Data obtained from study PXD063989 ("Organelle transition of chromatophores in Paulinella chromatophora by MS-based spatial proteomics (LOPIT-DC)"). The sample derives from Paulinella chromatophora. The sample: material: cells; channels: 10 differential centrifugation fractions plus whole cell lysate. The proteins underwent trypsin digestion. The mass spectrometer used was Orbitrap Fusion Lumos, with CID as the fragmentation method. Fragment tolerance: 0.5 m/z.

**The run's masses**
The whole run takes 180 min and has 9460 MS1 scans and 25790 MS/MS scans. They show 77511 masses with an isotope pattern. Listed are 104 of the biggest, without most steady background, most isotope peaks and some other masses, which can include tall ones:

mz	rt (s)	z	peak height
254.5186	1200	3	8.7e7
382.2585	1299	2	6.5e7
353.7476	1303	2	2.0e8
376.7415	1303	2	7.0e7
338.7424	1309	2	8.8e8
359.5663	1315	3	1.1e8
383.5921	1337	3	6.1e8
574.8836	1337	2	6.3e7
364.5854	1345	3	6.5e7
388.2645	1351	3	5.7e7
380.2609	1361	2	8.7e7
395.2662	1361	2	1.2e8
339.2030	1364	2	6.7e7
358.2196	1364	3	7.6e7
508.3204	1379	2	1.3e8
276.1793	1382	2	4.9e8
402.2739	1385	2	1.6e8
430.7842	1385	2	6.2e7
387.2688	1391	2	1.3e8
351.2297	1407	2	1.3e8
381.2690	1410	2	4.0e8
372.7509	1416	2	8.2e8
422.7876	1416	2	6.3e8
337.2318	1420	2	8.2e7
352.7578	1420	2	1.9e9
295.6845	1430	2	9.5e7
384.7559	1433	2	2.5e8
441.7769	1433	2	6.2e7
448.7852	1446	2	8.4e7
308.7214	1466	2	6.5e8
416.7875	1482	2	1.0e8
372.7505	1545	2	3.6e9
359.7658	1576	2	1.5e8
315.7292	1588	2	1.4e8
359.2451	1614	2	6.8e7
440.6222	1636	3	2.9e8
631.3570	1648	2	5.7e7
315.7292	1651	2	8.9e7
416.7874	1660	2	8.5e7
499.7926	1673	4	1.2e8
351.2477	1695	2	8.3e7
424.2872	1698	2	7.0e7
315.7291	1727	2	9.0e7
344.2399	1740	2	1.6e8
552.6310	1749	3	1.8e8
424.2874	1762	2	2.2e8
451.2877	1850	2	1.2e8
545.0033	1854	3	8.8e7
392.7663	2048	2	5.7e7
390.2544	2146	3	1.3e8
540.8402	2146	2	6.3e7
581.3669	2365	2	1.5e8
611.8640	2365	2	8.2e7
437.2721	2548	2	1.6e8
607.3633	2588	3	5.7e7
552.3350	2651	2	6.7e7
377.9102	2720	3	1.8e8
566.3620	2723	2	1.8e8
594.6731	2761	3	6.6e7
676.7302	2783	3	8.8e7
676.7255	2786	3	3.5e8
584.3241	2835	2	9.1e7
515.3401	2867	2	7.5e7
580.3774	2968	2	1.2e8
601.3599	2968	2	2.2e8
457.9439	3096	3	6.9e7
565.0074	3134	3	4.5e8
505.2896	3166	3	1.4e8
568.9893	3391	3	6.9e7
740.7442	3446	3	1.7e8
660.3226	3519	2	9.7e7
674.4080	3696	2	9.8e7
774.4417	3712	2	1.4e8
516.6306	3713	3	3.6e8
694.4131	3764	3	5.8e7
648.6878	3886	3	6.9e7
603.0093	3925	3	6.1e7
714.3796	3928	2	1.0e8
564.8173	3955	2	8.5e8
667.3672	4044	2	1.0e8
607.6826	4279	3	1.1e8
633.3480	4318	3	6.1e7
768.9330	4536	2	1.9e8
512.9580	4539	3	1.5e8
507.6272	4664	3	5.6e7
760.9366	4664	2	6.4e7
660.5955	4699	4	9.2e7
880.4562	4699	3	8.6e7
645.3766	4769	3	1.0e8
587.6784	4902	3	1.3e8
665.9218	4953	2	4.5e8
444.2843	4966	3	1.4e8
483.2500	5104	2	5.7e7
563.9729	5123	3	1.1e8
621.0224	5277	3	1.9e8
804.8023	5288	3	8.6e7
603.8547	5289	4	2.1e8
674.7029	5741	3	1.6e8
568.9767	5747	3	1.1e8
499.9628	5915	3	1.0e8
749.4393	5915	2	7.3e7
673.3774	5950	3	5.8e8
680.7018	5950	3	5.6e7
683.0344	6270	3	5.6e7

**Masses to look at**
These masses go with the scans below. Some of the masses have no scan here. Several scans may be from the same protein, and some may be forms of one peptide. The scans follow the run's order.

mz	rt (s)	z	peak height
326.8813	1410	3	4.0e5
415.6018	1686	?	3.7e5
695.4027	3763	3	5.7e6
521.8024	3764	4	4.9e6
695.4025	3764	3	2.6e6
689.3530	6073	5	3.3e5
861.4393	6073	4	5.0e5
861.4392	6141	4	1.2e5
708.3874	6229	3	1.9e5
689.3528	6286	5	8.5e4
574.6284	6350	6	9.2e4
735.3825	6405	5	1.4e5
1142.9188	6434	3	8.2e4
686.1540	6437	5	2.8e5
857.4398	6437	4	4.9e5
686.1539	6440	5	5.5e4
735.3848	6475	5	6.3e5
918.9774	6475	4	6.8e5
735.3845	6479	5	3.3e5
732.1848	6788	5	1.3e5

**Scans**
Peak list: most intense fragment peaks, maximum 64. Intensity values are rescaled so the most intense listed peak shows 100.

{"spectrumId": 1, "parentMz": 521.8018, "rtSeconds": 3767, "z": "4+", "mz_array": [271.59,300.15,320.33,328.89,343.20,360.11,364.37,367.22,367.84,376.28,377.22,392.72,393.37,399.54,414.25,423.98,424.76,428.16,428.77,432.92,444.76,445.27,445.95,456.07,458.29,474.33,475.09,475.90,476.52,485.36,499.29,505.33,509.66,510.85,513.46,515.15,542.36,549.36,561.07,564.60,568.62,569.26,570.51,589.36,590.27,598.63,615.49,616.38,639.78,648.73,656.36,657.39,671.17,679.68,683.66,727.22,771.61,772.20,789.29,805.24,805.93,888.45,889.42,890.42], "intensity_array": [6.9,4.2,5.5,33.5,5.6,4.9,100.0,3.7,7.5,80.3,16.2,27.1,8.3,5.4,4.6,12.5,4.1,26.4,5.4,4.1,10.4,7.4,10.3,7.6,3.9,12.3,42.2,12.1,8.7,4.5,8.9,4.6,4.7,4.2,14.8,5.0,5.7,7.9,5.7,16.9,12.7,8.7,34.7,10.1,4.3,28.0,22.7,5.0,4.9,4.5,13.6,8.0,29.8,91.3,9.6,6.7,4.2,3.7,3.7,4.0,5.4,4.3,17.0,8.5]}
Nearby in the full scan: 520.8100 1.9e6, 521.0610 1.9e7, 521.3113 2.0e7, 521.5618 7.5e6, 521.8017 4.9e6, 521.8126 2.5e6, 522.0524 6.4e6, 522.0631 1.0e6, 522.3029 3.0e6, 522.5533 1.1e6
What each peak is: 364.37 [b5²⁺], 679.68 [y12²⁺], 376.28 [y1], 475.09 [y2], 328.89 [b4²⁺], 615.49 [y10²⁺], 377.22 [y1 M+1], 656.36 [b4], 475.90 [y2 M+1], 444.76 [y6²⁺], 589.36 [y3], 476.52 [b8-H2O²⁺], 542.36 [b3], 343.20 [b1], 414.25 [b2], 888.45 [y6], 590.27 [y3 M+1], 458.29 [y2-NH3]
Leading candidate: (+229.16)-IAQNAGANGAVVAENVK(+229.16)
Confidence in the match: 99%
Alternative assignments: none found
From: Chaperonin GroEL (groEL, B1X3Z7, Paulinella chromatophora)

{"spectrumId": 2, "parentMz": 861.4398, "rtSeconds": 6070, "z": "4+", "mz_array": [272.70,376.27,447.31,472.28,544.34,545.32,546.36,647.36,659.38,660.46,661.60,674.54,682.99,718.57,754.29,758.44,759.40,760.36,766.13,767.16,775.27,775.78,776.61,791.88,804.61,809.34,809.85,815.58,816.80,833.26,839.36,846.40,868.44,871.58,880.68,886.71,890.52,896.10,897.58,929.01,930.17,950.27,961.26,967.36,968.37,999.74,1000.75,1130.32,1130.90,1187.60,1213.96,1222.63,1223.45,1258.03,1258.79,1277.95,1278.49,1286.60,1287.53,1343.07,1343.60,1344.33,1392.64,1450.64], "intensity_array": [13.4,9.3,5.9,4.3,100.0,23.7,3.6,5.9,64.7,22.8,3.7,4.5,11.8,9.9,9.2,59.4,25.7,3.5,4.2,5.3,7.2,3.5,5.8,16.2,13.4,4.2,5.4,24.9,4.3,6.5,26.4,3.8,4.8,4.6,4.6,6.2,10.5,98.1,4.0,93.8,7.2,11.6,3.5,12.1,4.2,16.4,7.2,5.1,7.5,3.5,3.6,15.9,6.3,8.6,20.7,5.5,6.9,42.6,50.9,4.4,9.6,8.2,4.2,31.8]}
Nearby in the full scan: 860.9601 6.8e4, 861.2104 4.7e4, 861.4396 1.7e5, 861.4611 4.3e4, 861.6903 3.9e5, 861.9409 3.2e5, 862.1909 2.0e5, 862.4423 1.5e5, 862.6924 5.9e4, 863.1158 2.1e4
What each peak is: 544.34 [y3], 659.38 [y4], 758.44 [y5], 1286.60 [b22²⁺], 1450.64 [b25²⁺], 759.40 [y5 M+1], 545.32 [y3 M+1], 660.46 [y4 M+1], 999.74 [b16²⁺ or y8], 1222.63 [b20²⁺], 272.70 [y3²⁺], 682.99 [b10²⁺], 950.27 [b15²⁺], 718.57 [b11²⁺], 1343.60 [b23²⁺], 376.27 [y1], 1258.03 [b21²⁺], 775.27 [b12²⁺], 447.31 [y2], 647.36 [b9²⁺], 868.44 [b14²⁺], 871.58 [y6], 472.28 [b2], 1392.64 [b24²⁺]
Leading candidate: NK(+229.16)PFNEGYNAANGEYVDM(+15.99)LAAGIVDPAK(+229.16)
Confidence in the match: 99%
Alternative assignments: none found
From: Chaperonin GroEL (groEL, B1X3Z7, Paulinella chromatophora)

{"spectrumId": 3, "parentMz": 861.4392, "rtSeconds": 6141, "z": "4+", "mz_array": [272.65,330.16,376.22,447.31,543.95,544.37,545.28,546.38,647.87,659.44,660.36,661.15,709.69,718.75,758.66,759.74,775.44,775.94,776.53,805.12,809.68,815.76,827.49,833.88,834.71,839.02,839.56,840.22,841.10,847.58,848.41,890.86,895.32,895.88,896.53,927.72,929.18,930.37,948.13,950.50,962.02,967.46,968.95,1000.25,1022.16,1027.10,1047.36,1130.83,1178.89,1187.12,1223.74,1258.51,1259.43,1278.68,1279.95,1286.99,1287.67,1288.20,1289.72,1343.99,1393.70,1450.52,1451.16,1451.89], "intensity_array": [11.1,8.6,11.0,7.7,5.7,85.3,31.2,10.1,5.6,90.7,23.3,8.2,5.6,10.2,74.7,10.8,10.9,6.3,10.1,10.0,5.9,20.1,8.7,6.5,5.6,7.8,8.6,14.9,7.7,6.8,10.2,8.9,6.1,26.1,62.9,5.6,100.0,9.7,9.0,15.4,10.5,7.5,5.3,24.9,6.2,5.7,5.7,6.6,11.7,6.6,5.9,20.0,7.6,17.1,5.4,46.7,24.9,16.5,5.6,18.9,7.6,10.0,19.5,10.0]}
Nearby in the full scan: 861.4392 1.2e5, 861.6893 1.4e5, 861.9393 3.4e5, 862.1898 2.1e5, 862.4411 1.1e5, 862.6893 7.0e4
Same precursor as scan 2. Recurring here: scan 2's b22²⁺, b25²⁺, y1, y2, y3, y3²⁺, y4 and y5.
What each peak is: 659.44 [y4], 544.37 [y3], 758.66 [y5], 1286.99 [b22²⁺], 545.28 [y3 M+1], 660.36 [y4 M+1], 1258.51 [b21²⁺], 272.65 [y3²⁺], 376.22 [y1], 775.44 [b12²⁺], 759.74 [y5 M+1], 718.75 [b11²⁺], 1450.52 [b25²⁺], 330.16 [y4²⁺], 447.31 [y2], 1187.12 [b19²⁺], 1130.83 [b18²⁺]
Leading candidate: NK(+229.16)PFNEGYNAANGEYVDM(+15.99)LAAGIVDPAK(+229.16)
Confidence in the match: 90%
Alternative assignments: none found
From: Chaperonin GroEL (groEL, B1X3Z7, Paulinella chromatophora)

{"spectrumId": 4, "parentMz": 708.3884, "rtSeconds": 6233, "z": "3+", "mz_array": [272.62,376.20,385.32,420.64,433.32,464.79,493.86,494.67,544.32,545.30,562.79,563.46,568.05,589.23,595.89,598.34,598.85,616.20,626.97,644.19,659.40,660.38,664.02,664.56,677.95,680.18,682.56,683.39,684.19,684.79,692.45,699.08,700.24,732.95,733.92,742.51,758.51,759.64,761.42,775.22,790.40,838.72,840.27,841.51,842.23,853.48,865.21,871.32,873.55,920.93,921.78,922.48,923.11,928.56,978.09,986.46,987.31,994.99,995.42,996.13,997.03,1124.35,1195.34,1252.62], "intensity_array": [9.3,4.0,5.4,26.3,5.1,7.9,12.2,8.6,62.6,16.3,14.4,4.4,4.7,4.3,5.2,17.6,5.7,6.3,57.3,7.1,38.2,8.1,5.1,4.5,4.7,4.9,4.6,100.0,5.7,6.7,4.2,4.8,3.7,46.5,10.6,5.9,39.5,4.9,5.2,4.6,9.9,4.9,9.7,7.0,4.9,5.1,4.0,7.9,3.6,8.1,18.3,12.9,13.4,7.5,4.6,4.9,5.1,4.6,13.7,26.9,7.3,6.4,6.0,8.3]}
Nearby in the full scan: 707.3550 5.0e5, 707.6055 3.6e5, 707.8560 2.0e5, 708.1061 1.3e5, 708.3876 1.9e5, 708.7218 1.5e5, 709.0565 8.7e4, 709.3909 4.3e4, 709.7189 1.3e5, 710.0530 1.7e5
Relative to scan 3, the neutral mass is about 1319.58 Da lighter. Shared peaks include scan 3's y1, y3, y3²⁺, y4 and y5. Shifted by that mass, divided by the ion's charge: scan 3's b21²⁺ to 598.34 (b9²⁺ here), b22²⁺ to 626.97 (b10²⁺ here), b25²⁺ to 790.40 (b13²⁺ here).
What each peak is: 683.39 [b11²⁺], 544.32 [y3], 626.97 [b10²⁺], 732.95 [b12²⁺], 758.51 [y5], 659.40 [y4], 598.34 [b9²⁺], 545.30 [y3 M+1], 562.79 [b8²⁺], 922.48 [b6-H2O], 790.40 [b13²⁺], 272.62 [y3²⁺], 1252.62 [b10], 928.56 [y7], 853.48 [y6-H2O], 759.64 [y5 M+1], 376.20 [y1]
Leading candidate: (+229.16)-GEYVDM(+15.99)LAAGIVDPAK(+229.16)
Confidence in the match: 99%
Alternative assignments: none found
From: Chaperonin GroEL (groEL, B1X3Z7, Paulinella chromatophora)

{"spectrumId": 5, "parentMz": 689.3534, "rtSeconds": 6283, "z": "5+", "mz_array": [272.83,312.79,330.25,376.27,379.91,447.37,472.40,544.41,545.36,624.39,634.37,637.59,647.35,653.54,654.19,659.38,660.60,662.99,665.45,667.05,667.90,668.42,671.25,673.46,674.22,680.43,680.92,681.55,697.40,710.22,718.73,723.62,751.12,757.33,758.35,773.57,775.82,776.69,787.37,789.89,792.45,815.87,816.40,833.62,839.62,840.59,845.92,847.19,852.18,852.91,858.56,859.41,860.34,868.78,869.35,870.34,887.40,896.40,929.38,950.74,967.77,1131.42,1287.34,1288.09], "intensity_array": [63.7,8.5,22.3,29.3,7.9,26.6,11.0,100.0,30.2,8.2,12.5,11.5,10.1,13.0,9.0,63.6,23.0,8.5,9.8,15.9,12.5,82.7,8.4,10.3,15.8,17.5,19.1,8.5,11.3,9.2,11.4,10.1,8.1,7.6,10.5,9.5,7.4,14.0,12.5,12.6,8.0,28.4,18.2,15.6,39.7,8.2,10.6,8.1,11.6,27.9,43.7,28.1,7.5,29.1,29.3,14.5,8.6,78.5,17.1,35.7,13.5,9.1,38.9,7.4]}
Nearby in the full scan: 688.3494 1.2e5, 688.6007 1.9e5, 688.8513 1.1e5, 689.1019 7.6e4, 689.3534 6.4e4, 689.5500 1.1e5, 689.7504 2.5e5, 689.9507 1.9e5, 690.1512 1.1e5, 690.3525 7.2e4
The same neutral mass as scan 2, in a different charge state, but 4 min later. Shared peaks include scan 2's b11²⁺, b14²⁺, y1, y2, y3, y3²⁺, y4 and y5.
What each peak is: 544.41 [y3], 272.83 [y3²⁺], 659.38 [y4], 545.36 [y3 M+1], 376.27 [y1], 868.78 [b14²⁺], 447.37 [y2], 330.25 [y4²⁺], 718.73 [b11²⁺], 472.40 [b2], 758.35 [y5], 723.62 [y12²⁺], 647.35 [b9²⁺], 379.91 [y5²⁺], 775.82 [b12²⁺]
Leading candidate: NK(+229.16)PFNEGYNAANGEYVDM(+15.99)LAAGIVDPAK(+229.16)
Confidence in the match: 90%
Alternative assignments: none found
From: Chaperonin GroEL (groEL, B1X3Z7, Paulinella chromatophora)

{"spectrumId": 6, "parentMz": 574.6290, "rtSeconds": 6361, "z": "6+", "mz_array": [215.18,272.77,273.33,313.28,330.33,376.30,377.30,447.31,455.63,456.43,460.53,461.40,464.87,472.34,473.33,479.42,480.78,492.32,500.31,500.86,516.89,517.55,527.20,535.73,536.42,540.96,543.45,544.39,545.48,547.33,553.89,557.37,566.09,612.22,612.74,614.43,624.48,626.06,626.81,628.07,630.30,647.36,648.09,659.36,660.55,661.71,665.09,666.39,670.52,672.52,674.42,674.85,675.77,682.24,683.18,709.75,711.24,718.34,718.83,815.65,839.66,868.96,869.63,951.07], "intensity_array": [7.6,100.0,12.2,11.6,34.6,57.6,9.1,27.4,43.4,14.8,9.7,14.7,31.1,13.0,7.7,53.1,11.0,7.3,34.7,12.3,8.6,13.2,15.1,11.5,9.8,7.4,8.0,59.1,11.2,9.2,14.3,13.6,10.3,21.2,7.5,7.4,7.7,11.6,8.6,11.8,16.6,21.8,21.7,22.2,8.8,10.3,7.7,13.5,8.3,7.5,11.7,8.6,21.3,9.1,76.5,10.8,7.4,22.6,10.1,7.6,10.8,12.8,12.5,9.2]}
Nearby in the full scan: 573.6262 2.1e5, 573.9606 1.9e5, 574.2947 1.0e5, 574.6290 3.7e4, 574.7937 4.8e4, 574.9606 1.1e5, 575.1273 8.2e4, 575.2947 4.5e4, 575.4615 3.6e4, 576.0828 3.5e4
Same neutral mass as scan 2, at another charge, but 5 min later. Shared peaks include that scan's b9²⁺, b10²⁺, b11²⁺, y1, y2, y3, y3²⁺ and y4.
What each peak is: 272.77 [y3²⁺], 683.18 [b10²⁺], 544.39 [y3], 376.30 [y1], 500.31 [y8²⁺], 330.33 [y4²⁺], 464.87 [y7²⁺], 447.31 [y2], 718.34 [b11²⁺], 659.36 [y4], 647.36 [b9²⁺], 472.34 [b2], 545.48 [y3 M+1], 377.30 [y1 M+1], 660.55 [y4 M+1]
Leading candidate: NK(+229.16)PFNEGYNAANGEYVDM(+15.99)LAAGIVDPAK(+229.16)
Confidence in the match: 90%
Alternative assignments: none found
From: Chaperonin GroEL (groEL, B1X3Z7, Paulinella chromatophora)

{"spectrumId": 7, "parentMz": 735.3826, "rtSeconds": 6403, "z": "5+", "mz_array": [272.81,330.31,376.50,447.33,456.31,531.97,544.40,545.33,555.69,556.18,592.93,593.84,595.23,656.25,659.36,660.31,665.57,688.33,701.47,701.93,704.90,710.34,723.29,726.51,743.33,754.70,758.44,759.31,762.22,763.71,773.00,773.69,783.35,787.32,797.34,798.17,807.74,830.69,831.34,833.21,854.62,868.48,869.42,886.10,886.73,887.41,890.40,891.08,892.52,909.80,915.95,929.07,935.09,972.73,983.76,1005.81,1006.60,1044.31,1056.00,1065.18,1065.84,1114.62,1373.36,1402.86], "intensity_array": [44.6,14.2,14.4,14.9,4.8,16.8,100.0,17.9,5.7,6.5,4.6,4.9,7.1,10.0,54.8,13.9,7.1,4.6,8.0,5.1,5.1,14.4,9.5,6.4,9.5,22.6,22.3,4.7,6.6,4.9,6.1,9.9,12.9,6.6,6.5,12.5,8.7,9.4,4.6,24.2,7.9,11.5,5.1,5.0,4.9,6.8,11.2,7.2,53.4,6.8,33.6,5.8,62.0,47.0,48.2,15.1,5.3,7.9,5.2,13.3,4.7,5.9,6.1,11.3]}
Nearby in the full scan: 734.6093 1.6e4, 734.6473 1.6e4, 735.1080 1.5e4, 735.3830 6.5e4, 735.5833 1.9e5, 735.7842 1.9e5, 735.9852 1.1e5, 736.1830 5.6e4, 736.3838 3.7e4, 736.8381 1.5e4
Against scan 5, the neutral mass is about 230.15 Da heavier. Recurring here: that scan's y2, y3, y3²⁺, y4, y4²⁺ and y5. Moved by the same mass, divided by the ion's charge: that scan's b14²⁺ to 983.76.
What each peak is: 544.40 [y3], 659.36 [y4], 983.76 [b14²⁺], 272.81 [y3²⁺], 833.21 [b11²⁺], 758.44 [y5], 545.33 [y3 M+1], 447.33 [y2], 330.31 [y4²⁺], 660.31 [y4 M+1], 1065.18 [b15²⁺], 890.40 [b12²⁺], 701.47 [b2], 797.34 [b10²⁺], 773.00 [y13²⁺], 1373.36 [b21²⁺], 1114.62 [b16²⁺], 1056.00 [b15-H2O²⁺], 704.90 [b8²⁺], 759.31 [y5 M+1]
Leading candidate: (+229.16)-NK(+229.16)PFNEGYNAAN(+0.98)GEYVDM(+15.99)LAAGIVDPAK(+229.16)
Confidence in the match: 70%
Alternative assignments: (+229.16)-N(+0.98)K(+229.16)PFNEGYNAANGEYVDM(+15.99)LAAGIVDPAK(+229.16) (10%); (+229.16)-NK(+229.16)PFNEGYN(+0.98)AANGEYVDM(+15.99)LAAGIVDPAK(+229.16) (5%)
From: Chaperonin GroEL (groEL, B1X3Z7, Paulinella chromatophora)

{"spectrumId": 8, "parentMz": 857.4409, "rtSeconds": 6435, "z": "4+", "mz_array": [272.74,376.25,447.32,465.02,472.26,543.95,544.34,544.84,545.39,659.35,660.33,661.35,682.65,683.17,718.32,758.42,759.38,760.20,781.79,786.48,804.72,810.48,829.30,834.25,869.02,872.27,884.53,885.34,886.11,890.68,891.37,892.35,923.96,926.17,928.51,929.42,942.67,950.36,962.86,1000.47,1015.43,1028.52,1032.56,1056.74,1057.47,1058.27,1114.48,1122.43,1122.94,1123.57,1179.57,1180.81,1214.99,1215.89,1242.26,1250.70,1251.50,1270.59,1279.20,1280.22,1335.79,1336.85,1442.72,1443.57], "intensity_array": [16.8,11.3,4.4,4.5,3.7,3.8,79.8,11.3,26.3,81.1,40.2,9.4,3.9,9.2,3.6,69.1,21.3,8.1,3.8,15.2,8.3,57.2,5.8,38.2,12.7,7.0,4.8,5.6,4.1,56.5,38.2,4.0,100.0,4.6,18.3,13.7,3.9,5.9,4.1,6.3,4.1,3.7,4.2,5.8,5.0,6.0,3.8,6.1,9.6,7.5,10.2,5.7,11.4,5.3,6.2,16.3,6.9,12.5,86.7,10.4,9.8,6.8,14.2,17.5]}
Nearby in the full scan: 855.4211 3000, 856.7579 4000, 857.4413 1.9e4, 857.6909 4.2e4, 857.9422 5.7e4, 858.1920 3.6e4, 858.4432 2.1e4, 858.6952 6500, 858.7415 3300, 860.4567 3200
Relative to scan 3, the neutral mass is about 15.99 Da lighter. Recurring here: that scan's b11²⁺, y1, y2, y3, y3²⁺, y4 and y5. Moved by the same mass, divided by the ion's charge: that scan's b18²⁺ to 1122.94.
What each peak is: 659.35 [y4], 544.34 [y3], 758.42 [y5], 660.33 [y4 M+1], 759.38 [y5 M+1], 928.51 [y7], 272.74 [y3²⁺], 929.42 [y7 M+1], 1214.99 [b20²⁺], 376.25 [y1], 1179.57 [b8], 1122.94 [b18²⁺], 683.17 [b10²⁺], 1057.47 [b17²⁺], 447.32 [y2], 472.26 [b2], 718.32 [b11²⁺]
Leading candidate: NK(+229.16)PFNEGYNAANGEYVDMLAAGIVDPAK(+229.16)
Confidence in the match: 99%
Alternative assignments: none found
From: Chaperonin GroEL (groEL, B1X3Z7, Paulinella chromatophora)

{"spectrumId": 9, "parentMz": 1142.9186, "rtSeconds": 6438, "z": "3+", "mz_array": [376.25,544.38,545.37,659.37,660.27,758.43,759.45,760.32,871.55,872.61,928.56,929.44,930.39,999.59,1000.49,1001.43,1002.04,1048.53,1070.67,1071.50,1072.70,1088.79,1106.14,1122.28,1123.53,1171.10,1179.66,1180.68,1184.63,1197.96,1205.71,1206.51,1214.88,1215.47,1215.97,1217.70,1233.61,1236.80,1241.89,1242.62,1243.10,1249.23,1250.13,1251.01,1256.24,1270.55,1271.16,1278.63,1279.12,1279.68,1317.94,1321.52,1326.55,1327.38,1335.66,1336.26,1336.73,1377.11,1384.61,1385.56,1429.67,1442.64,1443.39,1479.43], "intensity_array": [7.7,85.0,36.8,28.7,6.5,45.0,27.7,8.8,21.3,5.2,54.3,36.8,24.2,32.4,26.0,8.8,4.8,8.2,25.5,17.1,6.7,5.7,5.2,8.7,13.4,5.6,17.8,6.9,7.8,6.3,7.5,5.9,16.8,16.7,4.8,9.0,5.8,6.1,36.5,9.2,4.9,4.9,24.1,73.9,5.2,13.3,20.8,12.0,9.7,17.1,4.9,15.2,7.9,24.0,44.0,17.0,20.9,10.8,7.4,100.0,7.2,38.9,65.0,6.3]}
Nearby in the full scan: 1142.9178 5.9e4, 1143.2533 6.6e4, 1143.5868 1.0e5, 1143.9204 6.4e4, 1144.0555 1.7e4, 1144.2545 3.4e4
The same neutral mass as scan 8, in a different charge state and at about the same time. Shared peaks include that scan's b8, b20²⁺, y1, y3, y4, y5 and y7.
What each peak is: 544.38 [y3], 928.56 [y7], 758.43 [y5], 1442.64 [b25²⁺], 929.44 [y7 M+1], 545.37 [y3 M+1], 999.59 [y8], 659.37 [y4], 759.45 [y5 M+1], 1000.49 [y8 M+1], 1070.67 [y9], 1250.13 [b21²⁺], 871.55 [y6], 1179.66 [b8], 1071.50 [y9 M+1], 1214.88 [b20²⁺], 1278.63 [b22²⁺], 376.25 [y1], 1205.71 [b20-H2O²⁺], 1384.61 [b24²⁺], 1180.68 [b8 M+1], 660.27 [y4 M+1], 872.61 [y6 M+1]
Leading candidate: NK(+229.16)PFNEGYNAANGEYVDMLAAGIVDPAK(+229.16)
Confidence in the match: 90%
Alternative assignments: none found
From: Chaperonin GroEL (groEL, B1X3Z7, Paulinella chromatophora)

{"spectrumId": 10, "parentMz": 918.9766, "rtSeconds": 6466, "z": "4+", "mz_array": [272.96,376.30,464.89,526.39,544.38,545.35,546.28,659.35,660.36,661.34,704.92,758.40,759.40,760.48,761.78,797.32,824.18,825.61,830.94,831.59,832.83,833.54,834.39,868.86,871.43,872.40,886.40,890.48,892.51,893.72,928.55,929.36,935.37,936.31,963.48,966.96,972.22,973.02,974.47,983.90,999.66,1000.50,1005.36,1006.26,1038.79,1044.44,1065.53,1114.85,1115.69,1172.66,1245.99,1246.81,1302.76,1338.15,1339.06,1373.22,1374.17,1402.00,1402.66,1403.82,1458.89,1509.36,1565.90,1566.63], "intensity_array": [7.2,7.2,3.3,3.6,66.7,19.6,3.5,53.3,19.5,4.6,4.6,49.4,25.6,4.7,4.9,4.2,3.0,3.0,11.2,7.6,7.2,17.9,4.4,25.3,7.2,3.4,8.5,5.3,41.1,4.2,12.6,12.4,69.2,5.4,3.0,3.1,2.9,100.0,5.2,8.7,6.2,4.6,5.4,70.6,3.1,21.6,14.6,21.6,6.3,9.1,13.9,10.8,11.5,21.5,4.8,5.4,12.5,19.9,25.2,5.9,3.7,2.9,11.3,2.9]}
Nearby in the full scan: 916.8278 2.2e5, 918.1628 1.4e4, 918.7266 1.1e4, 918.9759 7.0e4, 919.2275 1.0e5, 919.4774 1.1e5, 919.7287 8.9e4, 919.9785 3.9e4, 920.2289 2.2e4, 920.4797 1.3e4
Against scan 5, this peptide measures about 230.15 Da heavier. The peaks in common include scan 5's y1, y3, y4 and y5. Moved by the same mass, divided by the ion's charge: scan 5's b12²⁺ to 890.48, b14²⁺ to 983.90.
What each peak is: 544.38 [y3], 659.35 [y4], 758.40 [y5], 759.40 [y5 M+1], 1114.85 [b16²⁺], 1402.00 [b22²⁺], 545.35 [y3 M+1], 660.36 [y4 M+1], 1245.99 [b18²⁺], 928.55 [y7], 983.90 [b14²⁺], 871.43 [y6], 376.30 [y1], 999.66 [y8], 1373.22 [b21²⁺], 890.48 [b12²⁺], 974.47 [b14-H2O²⁺], 704.92 [b8²⁺], 1000.50 [y8 M+1], 797.32 [b10²⁺], 526.39 [y3-H2O], 872.40 [y6 M+1], 464.89 [y7²⁺]
Leading candidate: (+229.16)-NK(+229.16)PFNEGYNAAN(+0.98)GEYVDM(+15.99)LAAGIVDPAK(+229.16)
Confidence in the match: 90%
Alternative assignments: none found
From: Chaperonin GroEL (groEL, B1X3Z7, Paulinella chromatophora)

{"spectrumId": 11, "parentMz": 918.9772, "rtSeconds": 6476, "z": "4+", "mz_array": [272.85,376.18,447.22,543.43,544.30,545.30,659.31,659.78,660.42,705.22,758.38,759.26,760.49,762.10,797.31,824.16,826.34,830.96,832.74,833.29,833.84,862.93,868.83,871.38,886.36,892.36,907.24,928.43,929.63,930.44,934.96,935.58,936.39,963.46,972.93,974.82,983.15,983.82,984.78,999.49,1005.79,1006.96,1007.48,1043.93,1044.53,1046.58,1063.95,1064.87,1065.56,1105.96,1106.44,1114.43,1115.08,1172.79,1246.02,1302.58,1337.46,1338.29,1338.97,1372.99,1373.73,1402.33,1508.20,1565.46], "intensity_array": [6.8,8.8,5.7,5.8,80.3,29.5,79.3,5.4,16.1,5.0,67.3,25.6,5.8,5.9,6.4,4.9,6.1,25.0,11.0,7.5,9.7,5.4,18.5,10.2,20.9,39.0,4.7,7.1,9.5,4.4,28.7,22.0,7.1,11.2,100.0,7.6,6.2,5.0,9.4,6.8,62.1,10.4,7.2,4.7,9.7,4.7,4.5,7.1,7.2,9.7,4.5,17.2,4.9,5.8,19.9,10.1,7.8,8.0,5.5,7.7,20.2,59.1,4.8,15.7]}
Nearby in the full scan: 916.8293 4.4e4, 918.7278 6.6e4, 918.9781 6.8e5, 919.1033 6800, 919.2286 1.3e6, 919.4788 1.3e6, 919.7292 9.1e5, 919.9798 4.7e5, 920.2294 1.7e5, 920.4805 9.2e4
The same precursor as scan 10 and at about the same time. Recurring here: scan 10's b18²⁺, b21²⁺, y1, y3, y4, y5, y6 and y8.
What each peak is: 544.30 [y3], 659.31 [y4], 758.38 [y5], 545.30 [y3 M+1], 759.26 [y5 M+1], 1246.02 [b18²⁺], 1114.43 [b16²⁺], 1565.46 [b25²⁺], 832.74 [b11²⁺], 871.38 [y6], 1302.58 [b19²⁺], 1105.96 [b16-NH3²⁺ or b16-H2O²⁺], 376.18 [y1], 1337.46 [b20²⁺], 1372.99 [b21²⁺], 1064.87 [b15²⁺], 272.85 [y3²⁺], 999.49 [y8], 797.31 [b10²⁺], 447.22 [y2], 1508.20 [b24²⁺]
Leading candidate: (+229.16)-NK(+229.16)PFNEGYNAAN(+0.98)GEYVDM(+15.99)LAAGIVDPAK(+229.16)
Confidence in the match: 60%
Alternative assignments: (+229.16)-N(+0.98)K(+229.16)PFNEGYNAANGEYVDM(+15.99)LAAGIVDPAK(+229.16) (15%); (+229.16)-NK(+229.16)PFN(+0.98)EGYNAANGEYVDM(+15.99)LAAGIVDPAK(+229.16) (10%); anything else (15%)
From: Chaperonin GroEL (groEL, B1X3Z7, Paulinella chromatophora)

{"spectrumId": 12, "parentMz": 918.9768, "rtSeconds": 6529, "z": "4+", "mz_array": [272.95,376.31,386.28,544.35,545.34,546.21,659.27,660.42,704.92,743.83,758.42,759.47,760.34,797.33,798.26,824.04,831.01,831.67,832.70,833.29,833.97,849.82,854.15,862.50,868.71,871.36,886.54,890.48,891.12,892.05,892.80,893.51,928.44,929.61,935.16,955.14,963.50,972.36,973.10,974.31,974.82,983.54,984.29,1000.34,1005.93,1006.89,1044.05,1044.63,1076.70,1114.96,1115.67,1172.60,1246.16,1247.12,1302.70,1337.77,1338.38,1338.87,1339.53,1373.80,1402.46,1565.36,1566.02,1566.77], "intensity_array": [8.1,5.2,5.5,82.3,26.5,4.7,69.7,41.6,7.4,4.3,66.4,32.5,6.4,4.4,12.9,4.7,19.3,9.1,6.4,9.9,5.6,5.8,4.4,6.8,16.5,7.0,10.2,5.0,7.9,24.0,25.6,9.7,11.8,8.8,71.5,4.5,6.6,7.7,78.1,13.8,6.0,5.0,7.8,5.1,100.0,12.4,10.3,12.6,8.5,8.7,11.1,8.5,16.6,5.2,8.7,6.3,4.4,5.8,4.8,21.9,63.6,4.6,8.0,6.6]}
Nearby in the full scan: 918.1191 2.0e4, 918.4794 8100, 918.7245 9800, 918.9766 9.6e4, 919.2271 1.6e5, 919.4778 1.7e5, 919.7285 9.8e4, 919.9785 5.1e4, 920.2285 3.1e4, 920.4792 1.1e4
The same precursor as scan 10. Recurring here: scan 10's b14²⁺, b16²⁺, y1, y3, y4, y5, y6 and y7.
What each peak is: 544.35 [y3], 659.27 [y4], 758.42 [y5], 759.47 [y5 M+1], 545.34 [y3 M+1], 798.26 [b3], 928.44 [y7], 833.29 [b11²⁺], 929.61 [y7 M+1], 1114.96 [b16²⁺], 272.95 [y3²⁺], 704.92 [b8²⁺], 871.36 [y6], 1337.77 [b20²⁺], 376.31 [y1], 890.48 [b12²⁺], 983.54 [b14²⁺], 1565.36 [b25²⁺], 797.33 [b10²⁺]
Leading candidate: (+229.16)-NK(+229.16)PFNEGYNAAN(+0.98)GEYVDM(+15.99)LAAGIVDPAK(+229.16)
Confidence in the match: 70%
Alternative assignments: (+229.16)-N(+0.98)K(+229.16)PFNEGYNAANGEYVDM(+15.99)LAAGIVDPAK(+229.16) (20%)
From: Chaperonin GroEL (groEL, B1X3Z7, Paulinella chromatophora)

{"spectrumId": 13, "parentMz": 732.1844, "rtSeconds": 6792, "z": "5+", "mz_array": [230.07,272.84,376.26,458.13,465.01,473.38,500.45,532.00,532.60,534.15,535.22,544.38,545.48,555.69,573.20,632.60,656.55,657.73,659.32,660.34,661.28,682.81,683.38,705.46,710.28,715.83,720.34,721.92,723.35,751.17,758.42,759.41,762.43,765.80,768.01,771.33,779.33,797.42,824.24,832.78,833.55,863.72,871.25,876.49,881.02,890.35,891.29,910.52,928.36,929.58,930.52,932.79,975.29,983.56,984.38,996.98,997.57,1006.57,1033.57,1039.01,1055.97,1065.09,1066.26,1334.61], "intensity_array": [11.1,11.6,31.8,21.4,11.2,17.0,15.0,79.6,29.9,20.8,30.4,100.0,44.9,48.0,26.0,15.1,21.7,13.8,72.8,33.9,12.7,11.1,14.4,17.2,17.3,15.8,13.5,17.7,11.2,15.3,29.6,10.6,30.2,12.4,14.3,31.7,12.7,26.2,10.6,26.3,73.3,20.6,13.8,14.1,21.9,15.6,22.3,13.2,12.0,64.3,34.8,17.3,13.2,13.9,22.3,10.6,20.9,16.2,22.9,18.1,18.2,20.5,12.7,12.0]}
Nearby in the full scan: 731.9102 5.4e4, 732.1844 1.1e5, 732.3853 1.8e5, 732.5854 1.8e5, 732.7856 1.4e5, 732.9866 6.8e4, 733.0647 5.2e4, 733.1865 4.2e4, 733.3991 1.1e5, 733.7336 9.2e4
What each peak is: 544.38 [y3], 659.32 [y4], 545.48 [y3 M+1], 660.34 [y4 M+1], 376.26 [y1], 758.42 [y5], 797.42 [b10²⁺], 1065.09 [b15²⁺], 1055.97 [b15-H2O²⁺], 473.38 [b4²⁺], 890.35 [b12²⁺], 500.45 [y8²⁺], 683.38 [b2-H2O], 983.56 [b14²⁺], 928.36 [y7], 272.84 [y3²⁺], 996.98 [y17²⁺], 759.41 [y5 M+1]
Leading candidate: (+229.16)-NK(+229.16)PFNEGYNAAN(+0.98)GEYVDMLAAGIVDPAK(+229.16)
Confidence in the match: 35%
Alternative assignments: (+229.16)-NK(+229.16)PFN(+0.98)EGYNAANGEYVDMLAAGIVDPAK(+229.16) (30%); (+229.16)-N(+0.98)K(+229.16)PFNEGYNAANGEYVDMLAAGIVDPAK(+229.16) (20%); (+229.16)-NK(+229.16)PFNEGYN(+0.98)AANGEYVDMLAAGIVDPAK(+229.16) (5%)
From: Chaperonin GroEL (groEL, B1X3Z7, Paulinella chromatophora)

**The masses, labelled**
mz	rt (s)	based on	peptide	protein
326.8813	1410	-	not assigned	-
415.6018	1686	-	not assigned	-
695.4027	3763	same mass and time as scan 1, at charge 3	(+229.16)-IAQNAGANGAVVAENVK(+229.16)	groEL
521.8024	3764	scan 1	(+229.16)-IAQNAGANGAVVAENVK(+229.16)	groEL
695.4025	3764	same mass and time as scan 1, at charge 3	(+229.16)-IAQNAGANGAVVAENVK(+229.16)	groEL
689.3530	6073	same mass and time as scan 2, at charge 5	NK(+229.16)PFNEGYNAANGEYVDM(+15.99)LAAGIVDPAK(+229.16)	groEL
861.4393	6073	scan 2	NK(+229.16)PFNEGYNAANGEYVDM(+15.99)LAAGIVDPAK(+229.16)	groEL
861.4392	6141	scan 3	NK(+229.16)PFNEGYNAANGEYVDM(+15.99)LAAGIVDPAK(+229.16)	groEL
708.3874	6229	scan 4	(+229.16)-GEYVDM(+15.99)LAAGIVDPAK(+229.16)	groEL
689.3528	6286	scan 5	NK(+229.16)PFNEGYNAANGEYVDM(+15.99)LAAGIVDPAK(+229.16)	groEL
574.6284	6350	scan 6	NK(+229.16)PFNEGYNAANGEYVDM(+15.99)LAAGIVDPAK(+229.16)	groEL
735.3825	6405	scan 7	(+229.16)-NK(+229.16)PFNEGYNAAN(+0.98)GEYVDM(+15.99)LAAGIVDPAK(+229.16) (site uncertain)	groEL
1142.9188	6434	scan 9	NK(+229.16)PFNEGYNAANGEYVDMLAAGIVDPAK(+229.16)	groEL
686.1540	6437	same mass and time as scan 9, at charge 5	NK(+229.16)PFNEGYNAANGEYVDMLAAGIVDPAK(+229.16)	groEL
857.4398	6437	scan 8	NK(+229.16)PFNEGYNAANGEYVDMLAAGIVDPAK(+229.16)	groEL
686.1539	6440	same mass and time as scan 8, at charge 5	NK(+229.16)PFNEGYNAANGEYVDMLAAGIVDPAK(+229.16)	groEL
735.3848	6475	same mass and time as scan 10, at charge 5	(+229.16)-NK(+229.16)PFNEGYNAAN(+0.98)GEYVDM(+15.99)LAAGIVDPAK(+229.16)	groEL
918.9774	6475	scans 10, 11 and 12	(+229.16)-NK(+229.16)PFNEGYNAAN(+0.98)GEYVDM(+15.99)LAAGIVDPAK(+229.16)	groEL
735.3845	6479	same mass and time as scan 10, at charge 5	(+229.16)-NK(+229.16)PFNEGYNAAN(+0.98)GEYVDM(+15.99)LAAGIVDPAK(+229.16)	groEL
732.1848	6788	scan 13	(+229.16)-NK(+229.16)PFNEGYNAAN(+0.98)GEYVDMLAAGIVDPAK(+229.16) (site uncertain)	groEL

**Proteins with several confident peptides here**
- Scans 1, 2, 3, 4, 5, 6, 7, 8, 9, 10, 11, 12 and 13: 3 peptides of Chaperonin GroEL (groEL, B1X3Z7, Paulinella chromatophora). These scans cover residues 454-498 of its 545 residues.